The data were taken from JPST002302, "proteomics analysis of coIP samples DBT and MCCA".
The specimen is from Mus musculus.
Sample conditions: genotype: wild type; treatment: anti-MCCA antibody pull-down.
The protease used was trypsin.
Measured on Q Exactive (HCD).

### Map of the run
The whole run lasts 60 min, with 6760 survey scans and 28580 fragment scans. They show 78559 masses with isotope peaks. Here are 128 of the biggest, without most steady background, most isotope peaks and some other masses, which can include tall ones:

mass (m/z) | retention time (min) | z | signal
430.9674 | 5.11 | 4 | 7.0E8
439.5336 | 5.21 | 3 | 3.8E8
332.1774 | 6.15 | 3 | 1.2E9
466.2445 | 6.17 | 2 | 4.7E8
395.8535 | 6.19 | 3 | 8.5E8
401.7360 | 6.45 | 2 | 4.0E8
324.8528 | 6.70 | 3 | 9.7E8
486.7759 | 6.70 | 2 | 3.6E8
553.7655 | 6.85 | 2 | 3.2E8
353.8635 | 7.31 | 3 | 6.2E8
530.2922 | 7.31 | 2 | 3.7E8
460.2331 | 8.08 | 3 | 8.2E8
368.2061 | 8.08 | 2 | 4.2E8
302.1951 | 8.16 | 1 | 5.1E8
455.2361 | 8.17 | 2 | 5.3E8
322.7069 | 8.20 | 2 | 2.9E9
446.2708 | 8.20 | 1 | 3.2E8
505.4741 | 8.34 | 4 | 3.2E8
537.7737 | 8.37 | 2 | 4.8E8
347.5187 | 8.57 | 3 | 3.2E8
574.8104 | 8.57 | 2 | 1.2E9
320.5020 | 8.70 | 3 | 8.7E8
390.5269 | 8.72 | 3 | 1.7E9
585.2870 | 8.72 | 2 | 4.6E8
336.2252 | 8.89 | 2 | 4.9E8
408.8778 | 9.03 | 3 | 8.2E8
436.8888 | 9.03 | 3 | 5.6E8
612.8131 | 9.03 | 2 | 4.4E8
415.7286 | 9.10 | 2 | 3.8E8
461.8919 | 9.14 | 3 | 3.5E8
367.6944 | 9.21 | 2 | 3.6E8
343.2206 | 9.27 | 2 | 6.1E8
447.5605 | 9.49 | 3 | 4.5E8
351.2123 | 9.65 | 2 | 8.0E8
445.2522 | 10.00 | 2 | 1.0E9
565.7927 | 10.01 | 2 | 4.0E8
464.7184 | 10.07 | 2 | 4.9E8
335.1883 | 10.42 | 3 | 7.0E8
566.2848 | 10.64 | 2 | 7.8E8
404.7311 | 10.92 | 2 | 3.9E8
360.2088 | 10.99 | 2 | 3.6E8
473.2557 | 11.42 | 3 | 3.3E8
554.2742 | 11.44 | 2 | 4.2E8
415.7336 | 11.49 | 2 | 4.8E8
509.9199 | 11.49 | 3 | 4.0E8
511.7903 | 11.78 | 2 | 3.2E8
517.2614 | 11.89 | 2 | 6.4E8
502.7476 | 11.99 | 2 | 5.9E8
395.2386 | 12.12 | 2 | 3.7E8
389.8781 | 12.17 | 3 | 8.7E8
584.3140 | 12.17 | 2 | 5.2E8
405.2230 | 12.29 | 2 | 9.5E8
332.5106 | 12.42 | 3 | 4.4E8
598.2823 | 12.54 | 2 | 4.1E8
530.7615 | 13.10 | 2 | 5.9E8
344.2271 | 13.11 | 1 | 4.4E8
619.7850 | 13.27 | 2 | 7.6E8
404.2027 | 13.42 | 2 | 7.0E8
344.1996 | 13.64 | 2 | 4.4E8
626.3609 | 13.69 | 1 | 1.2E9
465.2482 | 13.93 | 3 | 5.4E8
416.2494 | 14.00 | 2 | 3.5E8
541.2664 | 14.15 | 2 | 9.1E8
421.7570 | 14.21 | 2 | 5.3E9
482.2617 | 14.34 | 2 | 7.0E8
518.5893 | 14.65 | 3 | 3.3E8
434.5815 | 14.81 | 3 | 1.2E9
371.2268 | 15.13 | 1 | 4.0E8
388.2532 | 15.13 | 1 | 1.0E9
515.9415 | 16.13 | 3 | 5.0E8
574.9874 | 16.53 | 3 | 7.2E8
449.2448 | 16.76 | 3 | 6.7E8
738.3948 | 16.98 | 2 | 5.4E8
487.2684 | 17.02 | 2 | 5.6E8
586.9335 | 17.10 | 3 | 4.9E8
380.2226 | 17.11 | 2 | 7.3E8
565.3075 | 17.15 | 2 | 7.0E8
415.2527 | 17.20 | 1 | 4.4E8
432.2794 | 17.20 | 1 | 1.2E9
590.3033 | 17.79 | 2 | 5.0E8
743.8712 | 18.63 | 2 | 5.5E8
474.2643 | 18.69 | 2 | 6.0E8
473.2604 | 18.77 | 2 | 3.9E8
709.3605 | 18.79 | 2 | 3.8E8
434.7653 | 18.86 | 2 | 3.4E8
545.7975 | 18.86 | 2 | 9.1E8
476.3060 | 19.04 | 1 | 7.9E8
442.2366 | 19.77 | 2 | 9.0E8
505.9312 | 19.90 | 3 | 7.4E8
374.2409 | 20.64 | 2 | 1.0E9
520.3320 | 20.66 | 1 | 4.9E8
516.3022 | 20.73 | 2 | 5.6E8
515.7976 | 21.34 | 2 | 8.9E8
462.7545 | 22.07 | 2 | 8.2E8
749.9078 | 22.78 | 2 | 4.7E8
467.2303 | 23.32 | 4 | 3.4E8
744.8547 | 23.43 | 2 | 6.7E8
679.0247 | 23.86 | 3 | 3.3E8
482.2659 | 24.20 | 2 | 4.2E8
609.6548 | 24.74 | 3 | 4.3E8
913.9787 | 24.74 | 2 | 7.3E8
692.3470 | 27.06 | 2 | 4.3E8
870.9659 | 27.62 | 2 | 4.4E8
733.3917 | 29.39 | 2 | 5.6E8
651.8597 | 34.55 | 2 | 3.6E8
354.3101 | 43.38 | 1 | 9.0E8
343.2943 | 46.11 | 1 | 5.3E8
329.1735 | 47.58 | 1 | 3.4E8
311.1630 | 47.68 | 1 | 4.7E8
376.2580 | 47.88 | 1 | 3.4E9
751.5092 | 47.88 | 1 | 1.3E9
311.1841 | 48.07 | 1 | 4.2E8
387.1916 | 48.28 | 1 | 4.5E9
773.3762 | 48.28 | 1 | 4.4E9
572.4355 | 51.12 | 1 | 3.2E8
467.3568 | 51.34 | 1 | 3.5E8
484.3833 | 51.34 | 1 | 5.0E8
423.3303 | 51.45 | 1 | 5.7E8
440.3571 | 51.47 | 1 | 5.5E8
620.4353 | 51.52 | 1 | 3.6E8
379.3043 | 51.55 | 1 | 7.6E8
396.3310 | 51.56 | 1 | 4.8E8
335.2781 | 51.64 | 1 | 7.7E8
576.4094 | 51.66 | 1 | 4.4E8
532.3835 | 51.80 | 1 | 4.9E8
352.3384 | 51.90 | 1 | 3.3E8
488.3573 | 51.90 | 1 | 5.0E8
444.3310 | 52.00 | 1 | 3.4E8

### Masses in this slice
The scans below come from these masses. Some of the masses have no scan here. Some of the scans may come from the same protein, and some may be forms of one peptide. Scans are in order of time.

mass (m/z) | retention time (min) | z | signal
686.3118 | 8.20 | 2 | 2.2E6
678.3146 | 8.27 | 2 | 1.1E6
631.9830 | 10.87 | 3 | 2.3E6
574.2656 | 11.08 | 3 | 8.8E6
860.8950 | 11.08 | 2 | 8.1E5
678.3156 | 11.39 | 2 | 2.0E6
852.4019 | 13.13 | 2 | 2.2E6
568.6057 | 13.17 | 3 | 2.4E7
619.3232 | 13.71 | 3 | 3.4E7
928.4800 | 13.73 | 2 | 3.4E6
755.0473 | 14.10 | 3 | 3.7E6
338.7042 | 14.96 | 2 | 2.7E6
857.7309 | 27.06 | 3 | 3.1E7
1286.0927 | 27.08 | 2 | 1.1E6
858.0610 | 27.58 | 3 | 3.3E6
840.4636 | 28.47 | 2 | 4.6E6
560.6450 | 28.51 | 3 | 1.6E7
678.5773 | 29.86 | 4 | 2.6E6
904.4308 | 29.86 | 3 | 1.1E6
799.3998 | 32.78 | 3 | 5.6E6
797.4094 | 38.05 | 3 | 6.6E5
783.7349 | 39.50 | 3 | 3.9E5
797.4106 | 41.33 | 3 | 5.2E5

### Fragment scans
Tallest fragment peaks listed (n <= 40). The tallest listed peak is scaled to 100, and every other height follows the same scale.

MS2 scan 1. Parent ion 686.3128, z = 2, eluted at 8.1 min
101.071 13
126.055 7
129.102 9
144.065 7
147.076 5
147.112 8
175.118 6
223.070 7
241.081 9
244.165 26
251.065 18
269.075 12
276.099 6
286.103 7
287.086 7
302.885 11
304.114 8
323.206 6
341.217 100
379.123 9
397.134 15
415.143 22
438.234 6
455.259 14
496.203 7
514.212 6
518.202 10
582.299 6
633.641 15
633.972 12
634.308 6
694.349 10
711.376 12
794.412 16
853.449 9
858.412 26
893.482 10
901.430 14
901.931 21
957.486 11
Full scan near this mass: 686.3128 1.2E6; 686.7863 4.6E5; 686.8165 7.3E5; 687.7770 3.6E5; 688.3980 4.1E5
Match: (+42.01)-EDQVM(+15.99)QQNPPK
Match probability: 0.70
Source protein: Myosin-6 (Myh6, Q02566) (or a close relative), if the peptide is right
Peak labels: y1 (147.11), y2 (244.17), y3 (341.22), y4 (455.26), y6 (711.38), y7 (858.41), y8 (957.49), b2 (287.09), b3 (415.14), b4 (514.21), y1-H2O (129.10), y3-H2O (323.21), y4-NH3 (438.23), y6-NH3 (694.35), y7-CH4SO (794.41), y8-CH4SO (893.48), b2-H2O (269.08), b3-H2O (397.13), b4-H2O (496.20), a1 (144.07), internal M(+15.99)Q (276.10), internal M(+15.99)QQN (518.20), immonium Q (101.07)

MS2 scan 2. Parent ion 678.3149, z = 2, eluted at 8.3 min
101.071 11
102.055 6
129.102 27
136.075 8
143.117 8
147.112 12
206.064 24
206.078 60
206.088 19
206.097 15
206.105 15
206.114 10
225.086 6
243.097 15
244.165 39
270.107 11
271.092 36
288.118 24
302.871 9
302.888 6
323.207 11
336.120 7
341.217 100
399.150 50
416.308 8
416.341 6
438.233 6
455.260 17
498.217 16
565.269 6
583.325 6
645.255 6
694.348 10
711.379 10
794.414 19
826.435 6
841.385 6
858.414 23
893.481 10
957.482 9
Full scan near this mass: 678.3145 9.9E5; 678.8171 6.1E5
Match: (+26.02)-EDQVM(+15.99)QQNPPK
Match probability: 0.90
Source protein: Myosin-6 (Myh6, Q02566) (or a close relative)
Peak labels: y1 (147.11), y2 (244.17), y3 (341.22), y4 (455.26), y5 (583.33), y6 (711.38), y7 (858.41), y8 (957.48), b2 (271.09), b3 (399.15), b4 (498.22), b5 (645.26), y1-H2O (129.10), y3-H2O (323.21), y4-NH3 (438.23), y6-NH3 (694.35), y7-CH4SO (794.41), y7-NH3 (841.39), y8-CH4SO (893.48), a2 (243.10), immonium Q (101.07), immonium E (102.06)

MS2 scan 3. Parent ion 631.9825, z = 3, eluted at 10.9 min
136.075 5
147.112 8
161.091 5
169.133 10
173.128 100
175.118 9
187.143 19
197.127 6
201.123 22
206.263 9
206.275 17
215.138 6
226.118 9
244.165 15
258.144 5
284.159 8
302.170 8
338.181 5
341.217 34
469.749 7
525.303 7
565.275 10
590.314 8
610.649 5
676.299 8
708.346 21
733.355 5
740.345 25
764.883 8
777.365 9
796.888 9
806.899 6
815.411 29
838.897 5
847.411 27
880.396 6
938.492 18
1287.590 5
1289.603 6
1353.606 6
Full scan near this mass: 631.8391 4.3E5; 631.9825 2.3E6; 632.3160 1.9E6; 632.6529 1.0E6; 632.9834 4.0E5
Match: none found

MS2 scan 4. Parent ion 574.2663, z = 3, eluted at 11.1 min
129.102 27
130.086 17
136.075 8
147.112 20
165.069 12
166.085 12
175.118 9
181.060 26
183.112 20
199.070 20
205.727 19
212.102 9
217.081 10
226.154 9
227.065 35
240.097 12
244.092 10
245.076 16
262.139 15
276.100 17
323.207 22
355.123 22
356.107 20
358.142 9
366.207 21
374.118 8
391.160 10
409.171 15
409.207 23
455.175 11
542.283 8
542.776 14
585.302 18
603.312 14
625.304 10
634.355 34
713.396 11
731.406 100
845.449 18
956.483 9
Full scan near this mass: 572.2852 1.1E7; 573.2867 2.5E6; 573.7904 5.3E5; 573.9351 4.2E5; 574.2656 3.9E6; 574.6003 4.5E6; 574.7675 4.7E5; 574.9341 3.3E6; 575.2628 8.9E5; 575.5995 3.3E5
Match: EDQ(+0.98)VM(+15.99)QQNPPKFDK
Match probability: 0.85
Other candidates: EDQVM(+15.99)Q(+0.98)QNPPKFDK (prob. 0.05); EDQVM(+15.99)QQ(+0.98)NPPKFDK (prob. 0.05)
The doubt is over which residue is modified.
Source protein: Myosin-6 (Myh6, Q02566) (or a close relative)
Peak labels (top candidate): y1 (147.11), y2 (262.14), y3 (409.21), y5 (634.36), y6 (731.41), y6 2+ (366.21), y7 (845.45), b2 (245.08), b3 (374.12), y1-H2O (129.10), y1-NH3 (130.09), y6-H2O (713.40), y8-NH3 (956.48), y9-H2O 2+ (542.28), y9-NH3 2+ (542.78), b2-H2O (227.07), b3-H2O (356.11), b4-H2O (455.18), a2 (217.08), internal NP (212.10), internal PK (226.15), internal M(+15.99)Q (276.10), internal PPK (323.21), internal PPKFD (585.30)

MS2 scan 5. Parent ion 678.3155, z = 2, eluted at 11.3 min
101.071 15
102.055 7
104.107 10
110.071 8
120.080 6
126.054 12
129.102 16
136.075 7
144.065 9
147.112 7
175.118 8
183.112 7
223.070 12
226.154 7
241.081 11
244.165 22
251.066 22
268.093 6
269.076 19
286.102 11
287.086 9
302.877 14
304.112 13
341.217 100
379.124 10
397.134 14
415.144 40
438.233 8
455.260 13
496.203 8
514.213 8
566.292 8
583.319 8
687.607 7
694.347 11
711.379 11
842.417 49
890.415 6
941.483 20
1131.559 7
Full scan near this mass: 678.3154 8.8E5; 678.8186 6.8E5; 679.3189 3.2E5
Same precursor as scan 2, but 3 min later. A modification may sit on another residue here, which would move the fragments between the two sites. Shared peaks include that scan's y1, y2, y3, y4, y5 and y6.
Match: (+42.01)-EDQVMQQNPPK
Match probability: 0.80
Source protein: Myosin-6 (Myh6, Q02566) (or a close relative), if the peptide is right
Peak labels: y1 (147.11), y2 (244.17), y3 (341.22), y4 (455.26), y5 (583.32), y6 (711.38), y7 (842.42), y8 (941.48), b2 (287.09), b3 (415.14), b4 (514.21), y1-H2O (129.10), y2-H2O (226.15), y4-NH3 (438.23), y5-NH3 (566.29), y6-NH3 (694.35), b2-H2O (269.08), b3-H2O (397.13), b4-H2O (496.20), a1 (144.07), immonium Q (101.07), immonium E (102.06)

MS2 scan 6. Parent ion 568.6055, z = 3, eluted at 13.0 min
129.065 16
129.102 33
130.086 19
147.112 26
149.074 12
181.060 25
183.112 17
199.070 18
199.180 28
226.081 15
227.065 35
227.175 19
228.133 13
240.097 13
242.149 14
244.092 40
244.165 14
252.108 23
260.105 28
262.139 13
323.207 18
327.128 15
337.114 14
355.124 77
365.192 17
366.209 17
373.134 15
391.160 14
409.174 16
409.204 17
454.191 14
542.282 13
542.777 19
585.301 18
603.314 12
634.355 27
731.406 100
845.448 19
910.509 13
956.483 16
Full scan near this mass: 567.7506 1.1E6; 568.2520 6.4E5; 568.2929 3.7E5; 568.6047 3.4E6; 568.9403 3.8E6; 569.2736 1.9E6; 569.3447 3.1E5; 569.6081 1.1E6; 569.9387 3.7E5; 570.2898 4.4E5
Compared with scan 4, the neutral mass is about 16.98 Da lighter. Shared peaks include that scan's y1, y2, y3, y5, y6, y6 2+ and y7.
Match: EDQVMQQNPPKFDK
Match probability: 0.99
Source protein: Myosin-6 (Myh6, Q02566) (or a close relative)
Peak labels: y1 (147.11), y2 (262.14), y3 (409.20), y5 (634.36), y6 (731.41), y6 2+ (366.21), y7 (845.45), b3 (373.13), y1-H2O (129.10), y1-NH3 (130.09), y8-NH3 (956.48), y9-H2O 2+ (542.28), y9-NH3 2+ (542.78), b2-H2O (227.07), b3-H2O (355.12), b4-H2O (454.19), internal QV (228.13), internal DQ (244.09), internal MQ (260.11), internal PPK (323.21), internal PPKFD (585.30)

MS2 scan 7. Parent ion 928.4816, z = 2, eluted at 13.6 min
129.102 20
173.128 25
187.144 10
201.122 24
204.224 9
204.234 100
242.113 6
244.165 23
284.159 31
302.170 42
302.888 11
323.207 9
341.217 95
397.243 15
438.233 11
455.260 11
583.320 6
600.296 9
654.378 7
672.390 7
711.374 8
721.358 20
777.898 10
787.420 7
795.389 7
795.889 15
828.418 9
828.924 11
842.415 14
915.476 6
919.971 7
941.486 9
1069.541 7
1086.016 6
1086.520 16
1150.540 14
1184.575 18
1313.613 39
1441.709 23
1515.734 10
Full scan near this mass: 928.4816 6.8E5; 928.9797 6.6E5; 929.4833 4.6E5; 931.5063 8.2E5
Relative to scan 2, the neutral mass is about 500.33 Da heavier. Shared peaks include that scan's y2, y3, y4, y5 and y6.
Match: TVTIKEDQVMQQNPPK
Match probability: 0.99
Source protein: Myosin-6 (Myh6, Q02566)
Peak labels: y2 (244.17), y3 (341.22), y4 (455.26), y5 (583.32), y6 (711.37), y7 (842.42), y8 (941.49), y9 (1069.54), y10 (1184.58), y11 (1313.61), y12 (1441.71), y12 2+ (721.36), y13 2+ (777.90), y14 2+ (828.42), b2 (201.12), b3 (302.17), b6 (672.39), b7 (787.42), b8 (915.48), b13 (1515.73), y1-H2O (129.10), y3-H2O (323.21), y4-NH3 (438.23), b3-H2O (284.16), b4-H2O (397.24), b6-H2O (654.38), a2 (173.13), p-NH3 2+ (919.97), y14 2+ isotope (828.92)

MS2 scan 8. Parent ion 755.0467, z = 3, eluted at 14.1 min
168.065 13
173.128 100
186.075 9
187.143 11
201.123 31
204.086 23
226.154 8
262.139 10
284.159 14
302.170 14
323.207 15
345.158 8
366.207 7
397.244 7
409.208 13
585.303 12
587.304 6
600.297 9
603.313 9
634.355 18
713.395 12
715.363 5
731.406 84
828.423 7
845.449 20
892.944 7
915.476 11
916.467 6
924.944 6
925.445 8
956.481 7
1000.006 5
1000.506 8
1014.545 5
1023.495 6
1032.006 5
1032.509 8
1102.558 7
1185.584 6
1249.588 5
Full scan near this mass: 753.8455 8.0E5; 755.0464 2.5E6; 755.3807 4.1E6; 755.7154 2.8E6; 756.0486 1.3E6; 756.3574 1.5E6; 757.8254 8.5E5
Relative to scan 4, this peptide measures about 542.34 Da heavier. The peaks in common include scan 4's y2, y3, y5, y6, y6 2+ and y7.
Match: TVTIKEDQVM(+15.99)Q(+0.98)QNPPKFDK
Match probability: 0.70
Other candidates: TVTIKEDQVM(+15.99)QQ(+0.98)NPPKFDK (prob. 0.25)
The doubt is over which residue is modified.
Source protein: Myosin-6 (Myh6, Q02566)
Peak labels (top candidate): y2 (262.14), y3 (409.21), y5 (634.36), y6 (731.41), y6 2+ (366.21), y7 (845.45), y9 (1102.56), y10 (1249.59), y15 2+ (924.94), y17 2+ (1032.01), b2 (201.12), b3 (302.17), b8 (915.48), b9 (1014.55), y6-H2O (713.40), y7-NH3 (828.42), y8-NH3 (956.48), y10-CH4SO (1185.58), y15-CH4SO 2+ (892.94), y17-CH4SO 2+ (1000.01), y17-NH3 2+ (1023.50), b3-H2O (284.16), b4-H2O (397.24), a2 (173.13), internal PK (226.15), internal PPK (323.21), internal PPKFD (585.30), y15 2+ isotope (925.45), y17-CH4SO 2+ isotope (1000.51), y17 2+ isotope (1032.51)

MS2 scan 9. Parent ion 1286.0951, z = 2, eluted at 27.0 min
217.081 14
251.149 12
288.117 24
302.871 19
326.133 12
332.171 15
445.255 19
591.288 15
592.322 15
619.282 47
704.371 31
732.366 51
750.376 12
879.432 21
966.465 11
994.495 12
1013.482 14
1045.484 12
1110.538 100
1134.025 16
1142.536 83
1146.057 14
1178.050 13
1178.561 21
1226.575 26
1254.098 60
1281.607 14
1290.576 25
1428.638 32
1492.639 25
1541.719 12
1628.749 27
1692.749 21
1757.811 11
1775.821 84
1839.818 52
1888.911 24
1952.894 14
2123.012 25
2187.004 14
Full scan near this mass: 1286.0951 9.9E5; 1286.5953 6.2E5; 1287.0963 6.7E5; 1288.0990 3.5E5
Match: SEAPPHIFSISDNAYQYM(+15.99)LTDR
Match probability: 0.98
Source protein: Myosin-6 (Myh6, Q02566) (or a close relative)
Peak labels: y10 (1290.58), y12 (1492.64), y14 (1692.75), y15 (1839.82), y16 (1952.89), y17 2+ (1045.48), y18 (2187.00), y19 2+ (1142.54), y20 2+ (1178.05), b2 (217.08), b3 (288.12), b6 (619.28), b7 (732.37), b8 (879.43), b9 (966.47), b12 (1281.61), b16 (1757.81), y6-CH4SO (750.38), y10-CH4SO (1226.58), y12-CH4SO (1428.64), y13-CH4SO (1541.72), y14-CH4SO (1628.75), y15-CH4SO (1775.82), y16-CH4SO (1888.91), y17-CH4SO 2+ (1013.48), y18-CH4SO (2123.01), y19-CH4SO 2+ (1110.54), y19-NH3 2+ (1134.03), y20-CH4SO 2+ (1146.06), a6 (591.29), a7 (704.37), p-CH4SO 2+ (1254.10), internal HI (251.15), internal PPH (332.17), internal PPHI (445.26), internal PPHIF (592.32), y20 2+ isotope (1178.56)

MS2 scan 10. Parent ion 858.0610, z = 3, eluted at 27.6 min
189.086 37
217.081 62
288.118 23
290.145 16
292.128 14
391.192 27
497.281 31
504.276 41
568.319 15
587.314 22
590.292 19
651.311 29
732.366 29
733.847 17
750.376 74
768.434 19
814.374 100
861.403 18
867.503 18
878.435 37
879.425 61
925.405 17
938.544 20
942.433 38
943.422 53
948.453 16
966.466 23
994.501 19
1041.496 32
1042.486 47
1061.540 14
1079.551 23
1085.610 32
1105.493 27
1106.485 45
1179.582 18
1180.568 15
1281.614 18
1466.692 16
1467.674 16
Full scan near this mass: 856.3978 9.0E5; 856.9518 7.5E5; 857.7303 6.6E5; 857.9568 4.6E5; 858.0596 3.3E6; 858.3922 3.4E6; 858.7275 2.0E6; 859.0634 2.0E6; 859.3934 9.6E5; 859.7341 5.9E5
Match: SEAPPHIFSISDNAYQYM(+15.99)LTDR as its M+1 isotope
Match probability: 0.75
Other candidates: SEAPPHIFSISDNAYQ(+0.98)YM(+15.99)LTDR (prob. 0.10)
Deamidation and a 13C precursor both add about 1 Da.
Source protein: Myosin-6 (Myh6, Q02566) (or a close relative)
Peak labels (top candidate): y2 (290.15), y3 (391.19), y4 (504.28), y5 (651.31), y6 (814.37), y7 (942.43), y8 (1105.49), b2 (217.08), b3 (288.12), b7 (732.37), b8 (879.43), b9 (966.47), b10 (1079.55), b12 (1281.61), b14 (1466.69), b14 2+ (733.85), y5-CH4SO (587.31), y6-CH4SO (750.38), y7-CH4SO (878.44), y7-NH3 (925.41), y8-CH4SO (1041.50), b9-H2O (948.45), b10-H2O (1061.54), a2 (189.09), internal YQ (292.13)

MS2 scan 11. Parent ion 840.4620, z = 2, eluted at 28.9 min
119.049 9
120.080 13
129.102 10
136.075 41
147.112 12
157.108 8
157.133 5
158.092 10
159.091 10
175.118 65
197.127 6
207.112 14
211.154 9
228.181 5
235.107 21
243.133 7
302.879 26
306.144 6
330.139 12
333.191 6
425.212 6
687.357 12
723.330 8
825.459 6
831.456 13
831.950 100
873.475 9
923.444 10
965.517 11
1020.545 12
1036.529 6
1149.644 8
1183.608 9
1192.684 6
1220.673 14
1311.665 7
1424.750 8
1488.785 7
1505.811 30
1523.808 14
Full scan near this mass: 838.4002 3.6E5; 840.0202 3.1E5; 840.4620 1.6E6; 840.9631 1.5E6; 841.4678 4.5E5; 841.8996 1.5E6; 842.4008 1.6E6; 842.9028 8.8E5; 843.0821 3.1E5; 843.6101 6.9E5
Match: RVIQYFASIAAIGDR
Match probability: 0.99
Source protein: Myosin-6 (Myh6, Q02566)
Peak labels: y1 (175.12), y9 (873.48), y10 (1020.55), y11 (1183.61), y12 (1311.67), y13 (1424.75), y14 (1523.81), b8 (965.52), b10 (1149.64), b11 (1220.67), b14 (1505.81), y1-H2O (157.11), y1-NH3 (158.09), y3-NH3 (330.14), b14-NH3 (1488.79), a2 (228.18), a11 (1192.68), p-H2O 2+ (831.46), p-NH3 2+ (831.95), internal FAS (306.14), immonium F (120.08), immonium Y (136.08)

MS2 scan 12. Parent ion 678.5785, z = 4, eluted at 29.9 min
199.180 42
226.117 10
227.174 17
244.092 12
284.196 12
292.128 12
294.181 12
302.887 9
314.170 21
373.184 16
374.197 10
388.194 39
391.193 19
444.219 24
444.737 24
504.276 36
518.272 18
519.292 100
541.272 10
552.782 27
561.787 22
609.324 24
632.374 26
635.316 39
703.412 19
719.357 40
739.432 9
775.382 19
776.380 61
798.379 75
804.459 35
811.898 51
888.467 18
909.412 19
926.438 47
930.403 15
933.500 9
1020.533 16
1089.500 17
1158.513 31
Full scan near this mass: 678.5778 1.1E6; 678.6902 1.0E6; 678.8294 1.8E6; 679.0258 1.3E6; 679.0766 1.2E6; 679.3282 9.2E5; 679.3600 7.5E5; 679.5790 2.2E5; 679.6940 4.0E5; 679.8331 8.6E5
Match: RSEAPPHIFSISDNAYQYMLTDR
Match probability: 0.99
Source protein: Myosin-6 (Myh6, Q02566) (or a close relative)
Peak labels: y3 (391.19), y4 (504.28), y5 (635.32), y6 (798.38), y7 (926.44), y8 (1089.50), b3 (373.18), b4 (444.22), b5 (541.27), b7 (775.38), b7 2+ (388.19), b8 (888.47), b8 2+ (444.74), b9 2+ (518.27), b10 2+ (561.79), b13 2+ (719.36), b14 2+ (776.38), b15 2+ (811.90), y7-NH3 (909.41), b10-H2O 2+ (552.78), b11-H2O 2+ (609.32), internal YQ (292.13)
Likely interfering peptide: IIGLDQVAGM(+15.99)SETALPGAFK (3+, m/z 678.69): b2 (227.17), b3 (284.20), y2 (294.18), y5 (519.29), y6 (632.37), y7 (703.41), b7 (739.43), y8 (804.46), y9 (933.50), y10 (1020.53)

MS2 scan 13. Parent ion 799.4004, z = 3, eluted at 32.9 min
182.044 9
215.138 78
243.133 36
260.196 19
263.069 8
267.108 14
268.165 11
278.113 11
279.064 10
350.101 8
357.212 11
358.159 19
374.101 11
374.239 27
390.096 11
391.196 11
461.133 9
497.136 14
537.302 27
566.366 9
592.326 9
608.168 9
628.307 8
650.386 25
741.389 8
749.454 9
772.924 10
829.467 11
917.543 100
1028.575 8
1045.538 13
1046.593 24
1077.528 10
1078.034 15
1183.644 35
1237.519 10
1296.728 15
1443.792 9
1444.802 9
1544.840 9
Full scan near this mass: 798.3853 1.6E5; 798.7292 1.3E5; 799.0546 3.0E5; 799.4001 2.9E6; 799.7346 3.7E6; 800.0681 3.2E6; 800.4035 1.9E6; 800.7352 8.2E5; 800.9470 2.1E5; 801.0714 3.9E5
Match: IEDM(+15.99)AM(+31.99)LTFLHEPAVLYNLK
Match probability: 0.85
Source protein: Myosin-6 (Myh6, Q02566) (or a close relative)
Peak labels: y2 (260.20), y3 (374.24), y4 (537.30), y5 (650.39), y6 (749.45), y8 (917.54), y9 (1046.59), y10 (1183.64), y10 2+ (592.33), y11 (1296.73), y12 (1443.79), y13 (1544.84), y13 2+ (772.92), y14 2+ (829.47), y18 2+ (1077.53), b2 (243.13), b3 (358.16), y3-NH3 (357.21), y9-H2O (1028.58), y18-CH4SO 2+ (1045.54), a2 (215.14), internal DM(+15.99) (263.07), internal HE (267.11), internal PAV (268.17), internal YN (278.11), internal LYN (391.20), internal DM(+15.99)AM(+31.99) (497.14), y18 2+ isotope (1078.03), y12 isotope (1444.80)

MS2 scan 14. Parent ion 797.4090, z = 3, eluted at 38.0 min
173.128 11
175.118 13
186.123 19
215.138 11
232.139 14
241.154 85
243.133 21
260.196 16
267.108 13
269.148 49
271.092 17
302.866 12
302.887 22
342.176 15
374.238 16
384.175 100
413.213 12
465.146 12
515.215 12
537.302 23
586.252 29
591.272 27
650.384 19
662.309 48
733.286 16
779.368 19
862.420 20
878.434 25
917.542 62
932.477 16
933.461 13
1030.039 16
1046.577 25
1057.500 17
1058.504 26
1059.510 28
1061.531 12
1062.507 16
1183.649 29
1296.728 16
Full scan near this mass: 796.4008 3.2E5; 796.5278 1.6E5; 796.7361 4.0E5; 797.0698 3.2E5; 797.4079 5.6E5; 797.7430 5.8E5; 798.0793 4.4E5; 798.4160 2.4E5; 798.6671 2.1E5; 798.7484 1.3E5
Compared with scan 13, this peptide measures about 5.97 Da lighter. The peaks in common include that scan's y2, y3, y4, y5, y8, y9, y10 and y11.
Match: (+26.02)-IEDMAM(+15.99)LTFLHEPAVLYNLK
Match probability: 0.85
Source protein: Myosin-6 (Myh6, Q02566) (or a close relative)
Peak labels: y2 (260.20), y3 (374.24), y4 (537.30), y5 (650.38), y8 (917.54), y9 (1046.58), y10 (1183.65), y11 (1296.73), y18 2+ (1061.53), b2 (269.15), b3 (384.18), b4 (515.22), b5 (586.25), b6 (733.29), b18-NH3 2+ (1057.50), a2 (241.15), internal LT (215.14), internal HE (267.11), internal DMAM(+15.99) (465.15)

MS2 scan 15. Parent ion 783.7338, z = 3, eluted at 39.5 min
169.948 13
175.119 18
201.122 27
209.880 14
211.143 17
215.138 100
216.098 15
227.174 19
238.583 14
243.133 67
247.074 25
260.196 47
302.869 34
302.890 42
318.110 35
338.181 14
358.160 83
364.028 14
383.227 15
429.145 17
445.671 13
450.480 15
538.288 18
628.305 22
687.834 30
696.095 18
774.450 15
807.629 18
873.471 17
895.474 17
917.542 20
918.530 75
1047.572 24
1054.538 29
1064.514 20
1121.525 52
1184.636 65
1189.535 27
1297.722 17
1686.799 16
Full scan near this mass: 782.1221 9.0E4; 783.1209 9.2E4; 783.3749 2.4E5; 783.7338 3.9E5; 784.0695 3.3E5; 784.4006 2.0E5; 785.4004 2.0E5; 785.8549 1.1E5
Against scan 13, this peptide measures about 47.00 Da lighter. Recurring here: scan 13's b2, b3 and y2.
Match: IEDMAMLTFLHEPAVLYN(+0.98)LK
Match probability: 0.90
Source protein: Myosin-6 (Myh6, Q02566) (or a close relative)
Peak labels: y2 (260.20), y4 (538.29), y8 (918.53), y9 (1047.57), y10 (1184.64), y11 (1297.72), y15 2+ (895.47), b2 (243.13), b3 (358.16), a2 (215.14), internal DM (247.07), internal DMA (318.11)

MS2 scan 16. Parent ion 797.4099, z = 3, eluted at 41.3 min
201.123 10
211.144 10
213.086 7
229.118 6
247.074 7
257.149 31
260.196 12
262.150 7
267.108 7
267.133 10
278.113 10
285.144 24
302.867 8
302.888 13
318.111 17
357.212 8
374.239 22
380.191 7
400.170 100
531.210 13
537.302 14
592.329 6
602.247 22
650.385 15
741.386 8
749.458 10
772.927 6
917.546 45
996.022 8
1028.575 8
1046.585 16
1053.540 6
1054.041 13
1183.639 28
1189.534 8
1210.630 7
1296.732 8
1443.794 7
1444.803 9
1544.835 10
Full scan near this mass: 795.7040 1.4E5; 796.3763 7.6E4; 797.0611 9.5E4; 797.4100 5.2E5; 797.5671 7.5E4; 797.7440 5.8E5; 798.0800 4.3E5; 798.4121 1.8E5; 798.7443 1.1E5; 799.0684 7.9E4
Same precursor as scan 14, but 3 min later. A modification may sit on another residue here, which would move the fragments between the two sites. The peaks in common include that scan's y2, y3, y4, y5, y8, y9, y10 and y11.
Match: (+42.01)-IEDMAMLTFLHEPAVLYNLK
Match probability: 0.90
Source protein: Myosin-6 (Myh6, Q02566) (or a close relative)
Peak labels: y2 (260.20), y3 (374.24), y4 (537.30), y5 (650.39), y6 (749.46), y8 (917.55), y9 (1046.59), y10 (1183.64), y10 2+ (592.33), y11 (1296.73), y12 (1443.79), y13 (1544.84), y13 2+ (772.93), y17 2+ (996.02), y18 2+ (1053.54), b2 (285.14), b3 (400.17), b4 (531.21), b5 (602.25), y3-NH3 (357.21), y9-H2O (1028.58), b2-H2O (267.13), a2 (257.15), internal DM (247.07), internal HE (267.11), internal YN (278.11), internal DMA (318.11), internal LHE (380.19), y18 2+ isotope (1054.04), y12 isotope (1444.80)

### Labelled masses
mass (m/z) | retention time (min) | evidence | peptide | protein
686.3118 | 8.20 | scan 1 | (+42.01)-EDQVM(+15.99)QQNPPK (uncertain) | Myh6 (or a close relative), if the peptide is right
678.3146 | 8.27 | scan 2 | (+26.02)-EDQVM(+15.99)QQNPPK | Myh6 (or a close relative)
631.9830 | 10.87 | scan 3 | unassigned | -
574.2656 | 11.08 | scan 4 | EDQ(+0.98)VM(+15.99)QQNPPKFDK (site uncertain) | Myh6 (or a close relative)
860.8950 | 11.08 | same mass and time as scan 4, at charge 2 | EDQ(+0.98)VM(+15.99)QQNPPKFDK (site uncertain) | Myh6 (or a close relative)
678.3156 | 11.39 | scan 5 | (+42.01)-EDQVMQQNPPK (uncertain) | Myh6 (or a close relative), if the peptide is right
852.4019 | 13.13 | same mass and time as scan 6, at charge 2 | EDQVMQQNPPKFDK | Myh6 (or a close relative)
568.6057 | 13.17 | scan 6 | EDQVMQQNPPKFDK | Myh6 (or a close relative)
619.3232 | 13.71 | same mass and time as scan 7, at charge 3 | TVTIKEDQVMQQNPPK | Myh6
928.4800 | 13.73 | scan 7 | TVTIKEDQVMQQNPPK | Myh6
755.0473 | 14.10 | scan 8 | TVTIKEDQVM(+15.99)Q(+0.98)QNPPKFDK (site uncertain) | Myh6
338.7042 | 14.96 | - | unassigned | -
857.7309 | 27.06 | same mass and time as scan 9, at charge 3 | SEAPPHIFSISDNAYQYM(+15.99)LTDR | Myh6 (or a close relative)
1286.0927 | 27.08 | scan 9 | SEAPPHIFSISDNAYQYM(+15.99)LTDR | Myh6 (or a close relative)
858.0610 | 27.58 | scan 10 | SEAPPHIFSISDNAYQYM(+15.99)LTDR as its M+1 isotope (uncertain) | Myh6 (or a close relative)
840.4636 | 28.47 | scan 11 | RVIQYFASIAAIGDR | Myh6
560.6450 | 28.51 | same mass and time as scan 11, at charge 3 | RVIQYFASIAAIGDR | Myh6
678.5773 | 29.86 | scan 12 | RSEAPPHIFSISDNAYQYMLTDR | Myh6 (or a close relative)
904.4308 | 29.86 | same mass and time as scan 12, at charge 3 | RSEAPPHIFSISDNAYQYMLTDR | Myh6 (or a close relative)
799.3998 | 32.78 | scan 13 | IEDM(+15.99)AM(+31.99)LTFLHEPAVLYNLK | Myh6 (or a close relative)
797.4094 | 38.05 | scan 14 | (+26.02)-IEDMAM(+15.99)LTFLHEPAVLYNLK | Myh6 (or a close relative)
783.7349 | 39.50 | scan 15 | IEDMAMLTFLHEPAVLYN(+0.98)LK | Myh6 (or a close relative)
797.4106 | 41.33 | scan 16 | (+42.01)-IEDMAMLTFLHEPAVLYNLK | Myh6 (or a close relative)

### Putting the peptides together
- Scans 2, 4, 6, 7, 8, 9, 10, 11, 12, 13, 14, 15 and 16: 8 peptides of Myosin-6 (Myh6, Q02566). These scans cover residues 68-106, 147-169 and 190-204 of its 1938 residues. 5 of the peptides could also come from a close relative. Scans 1 and 5 may belong here too.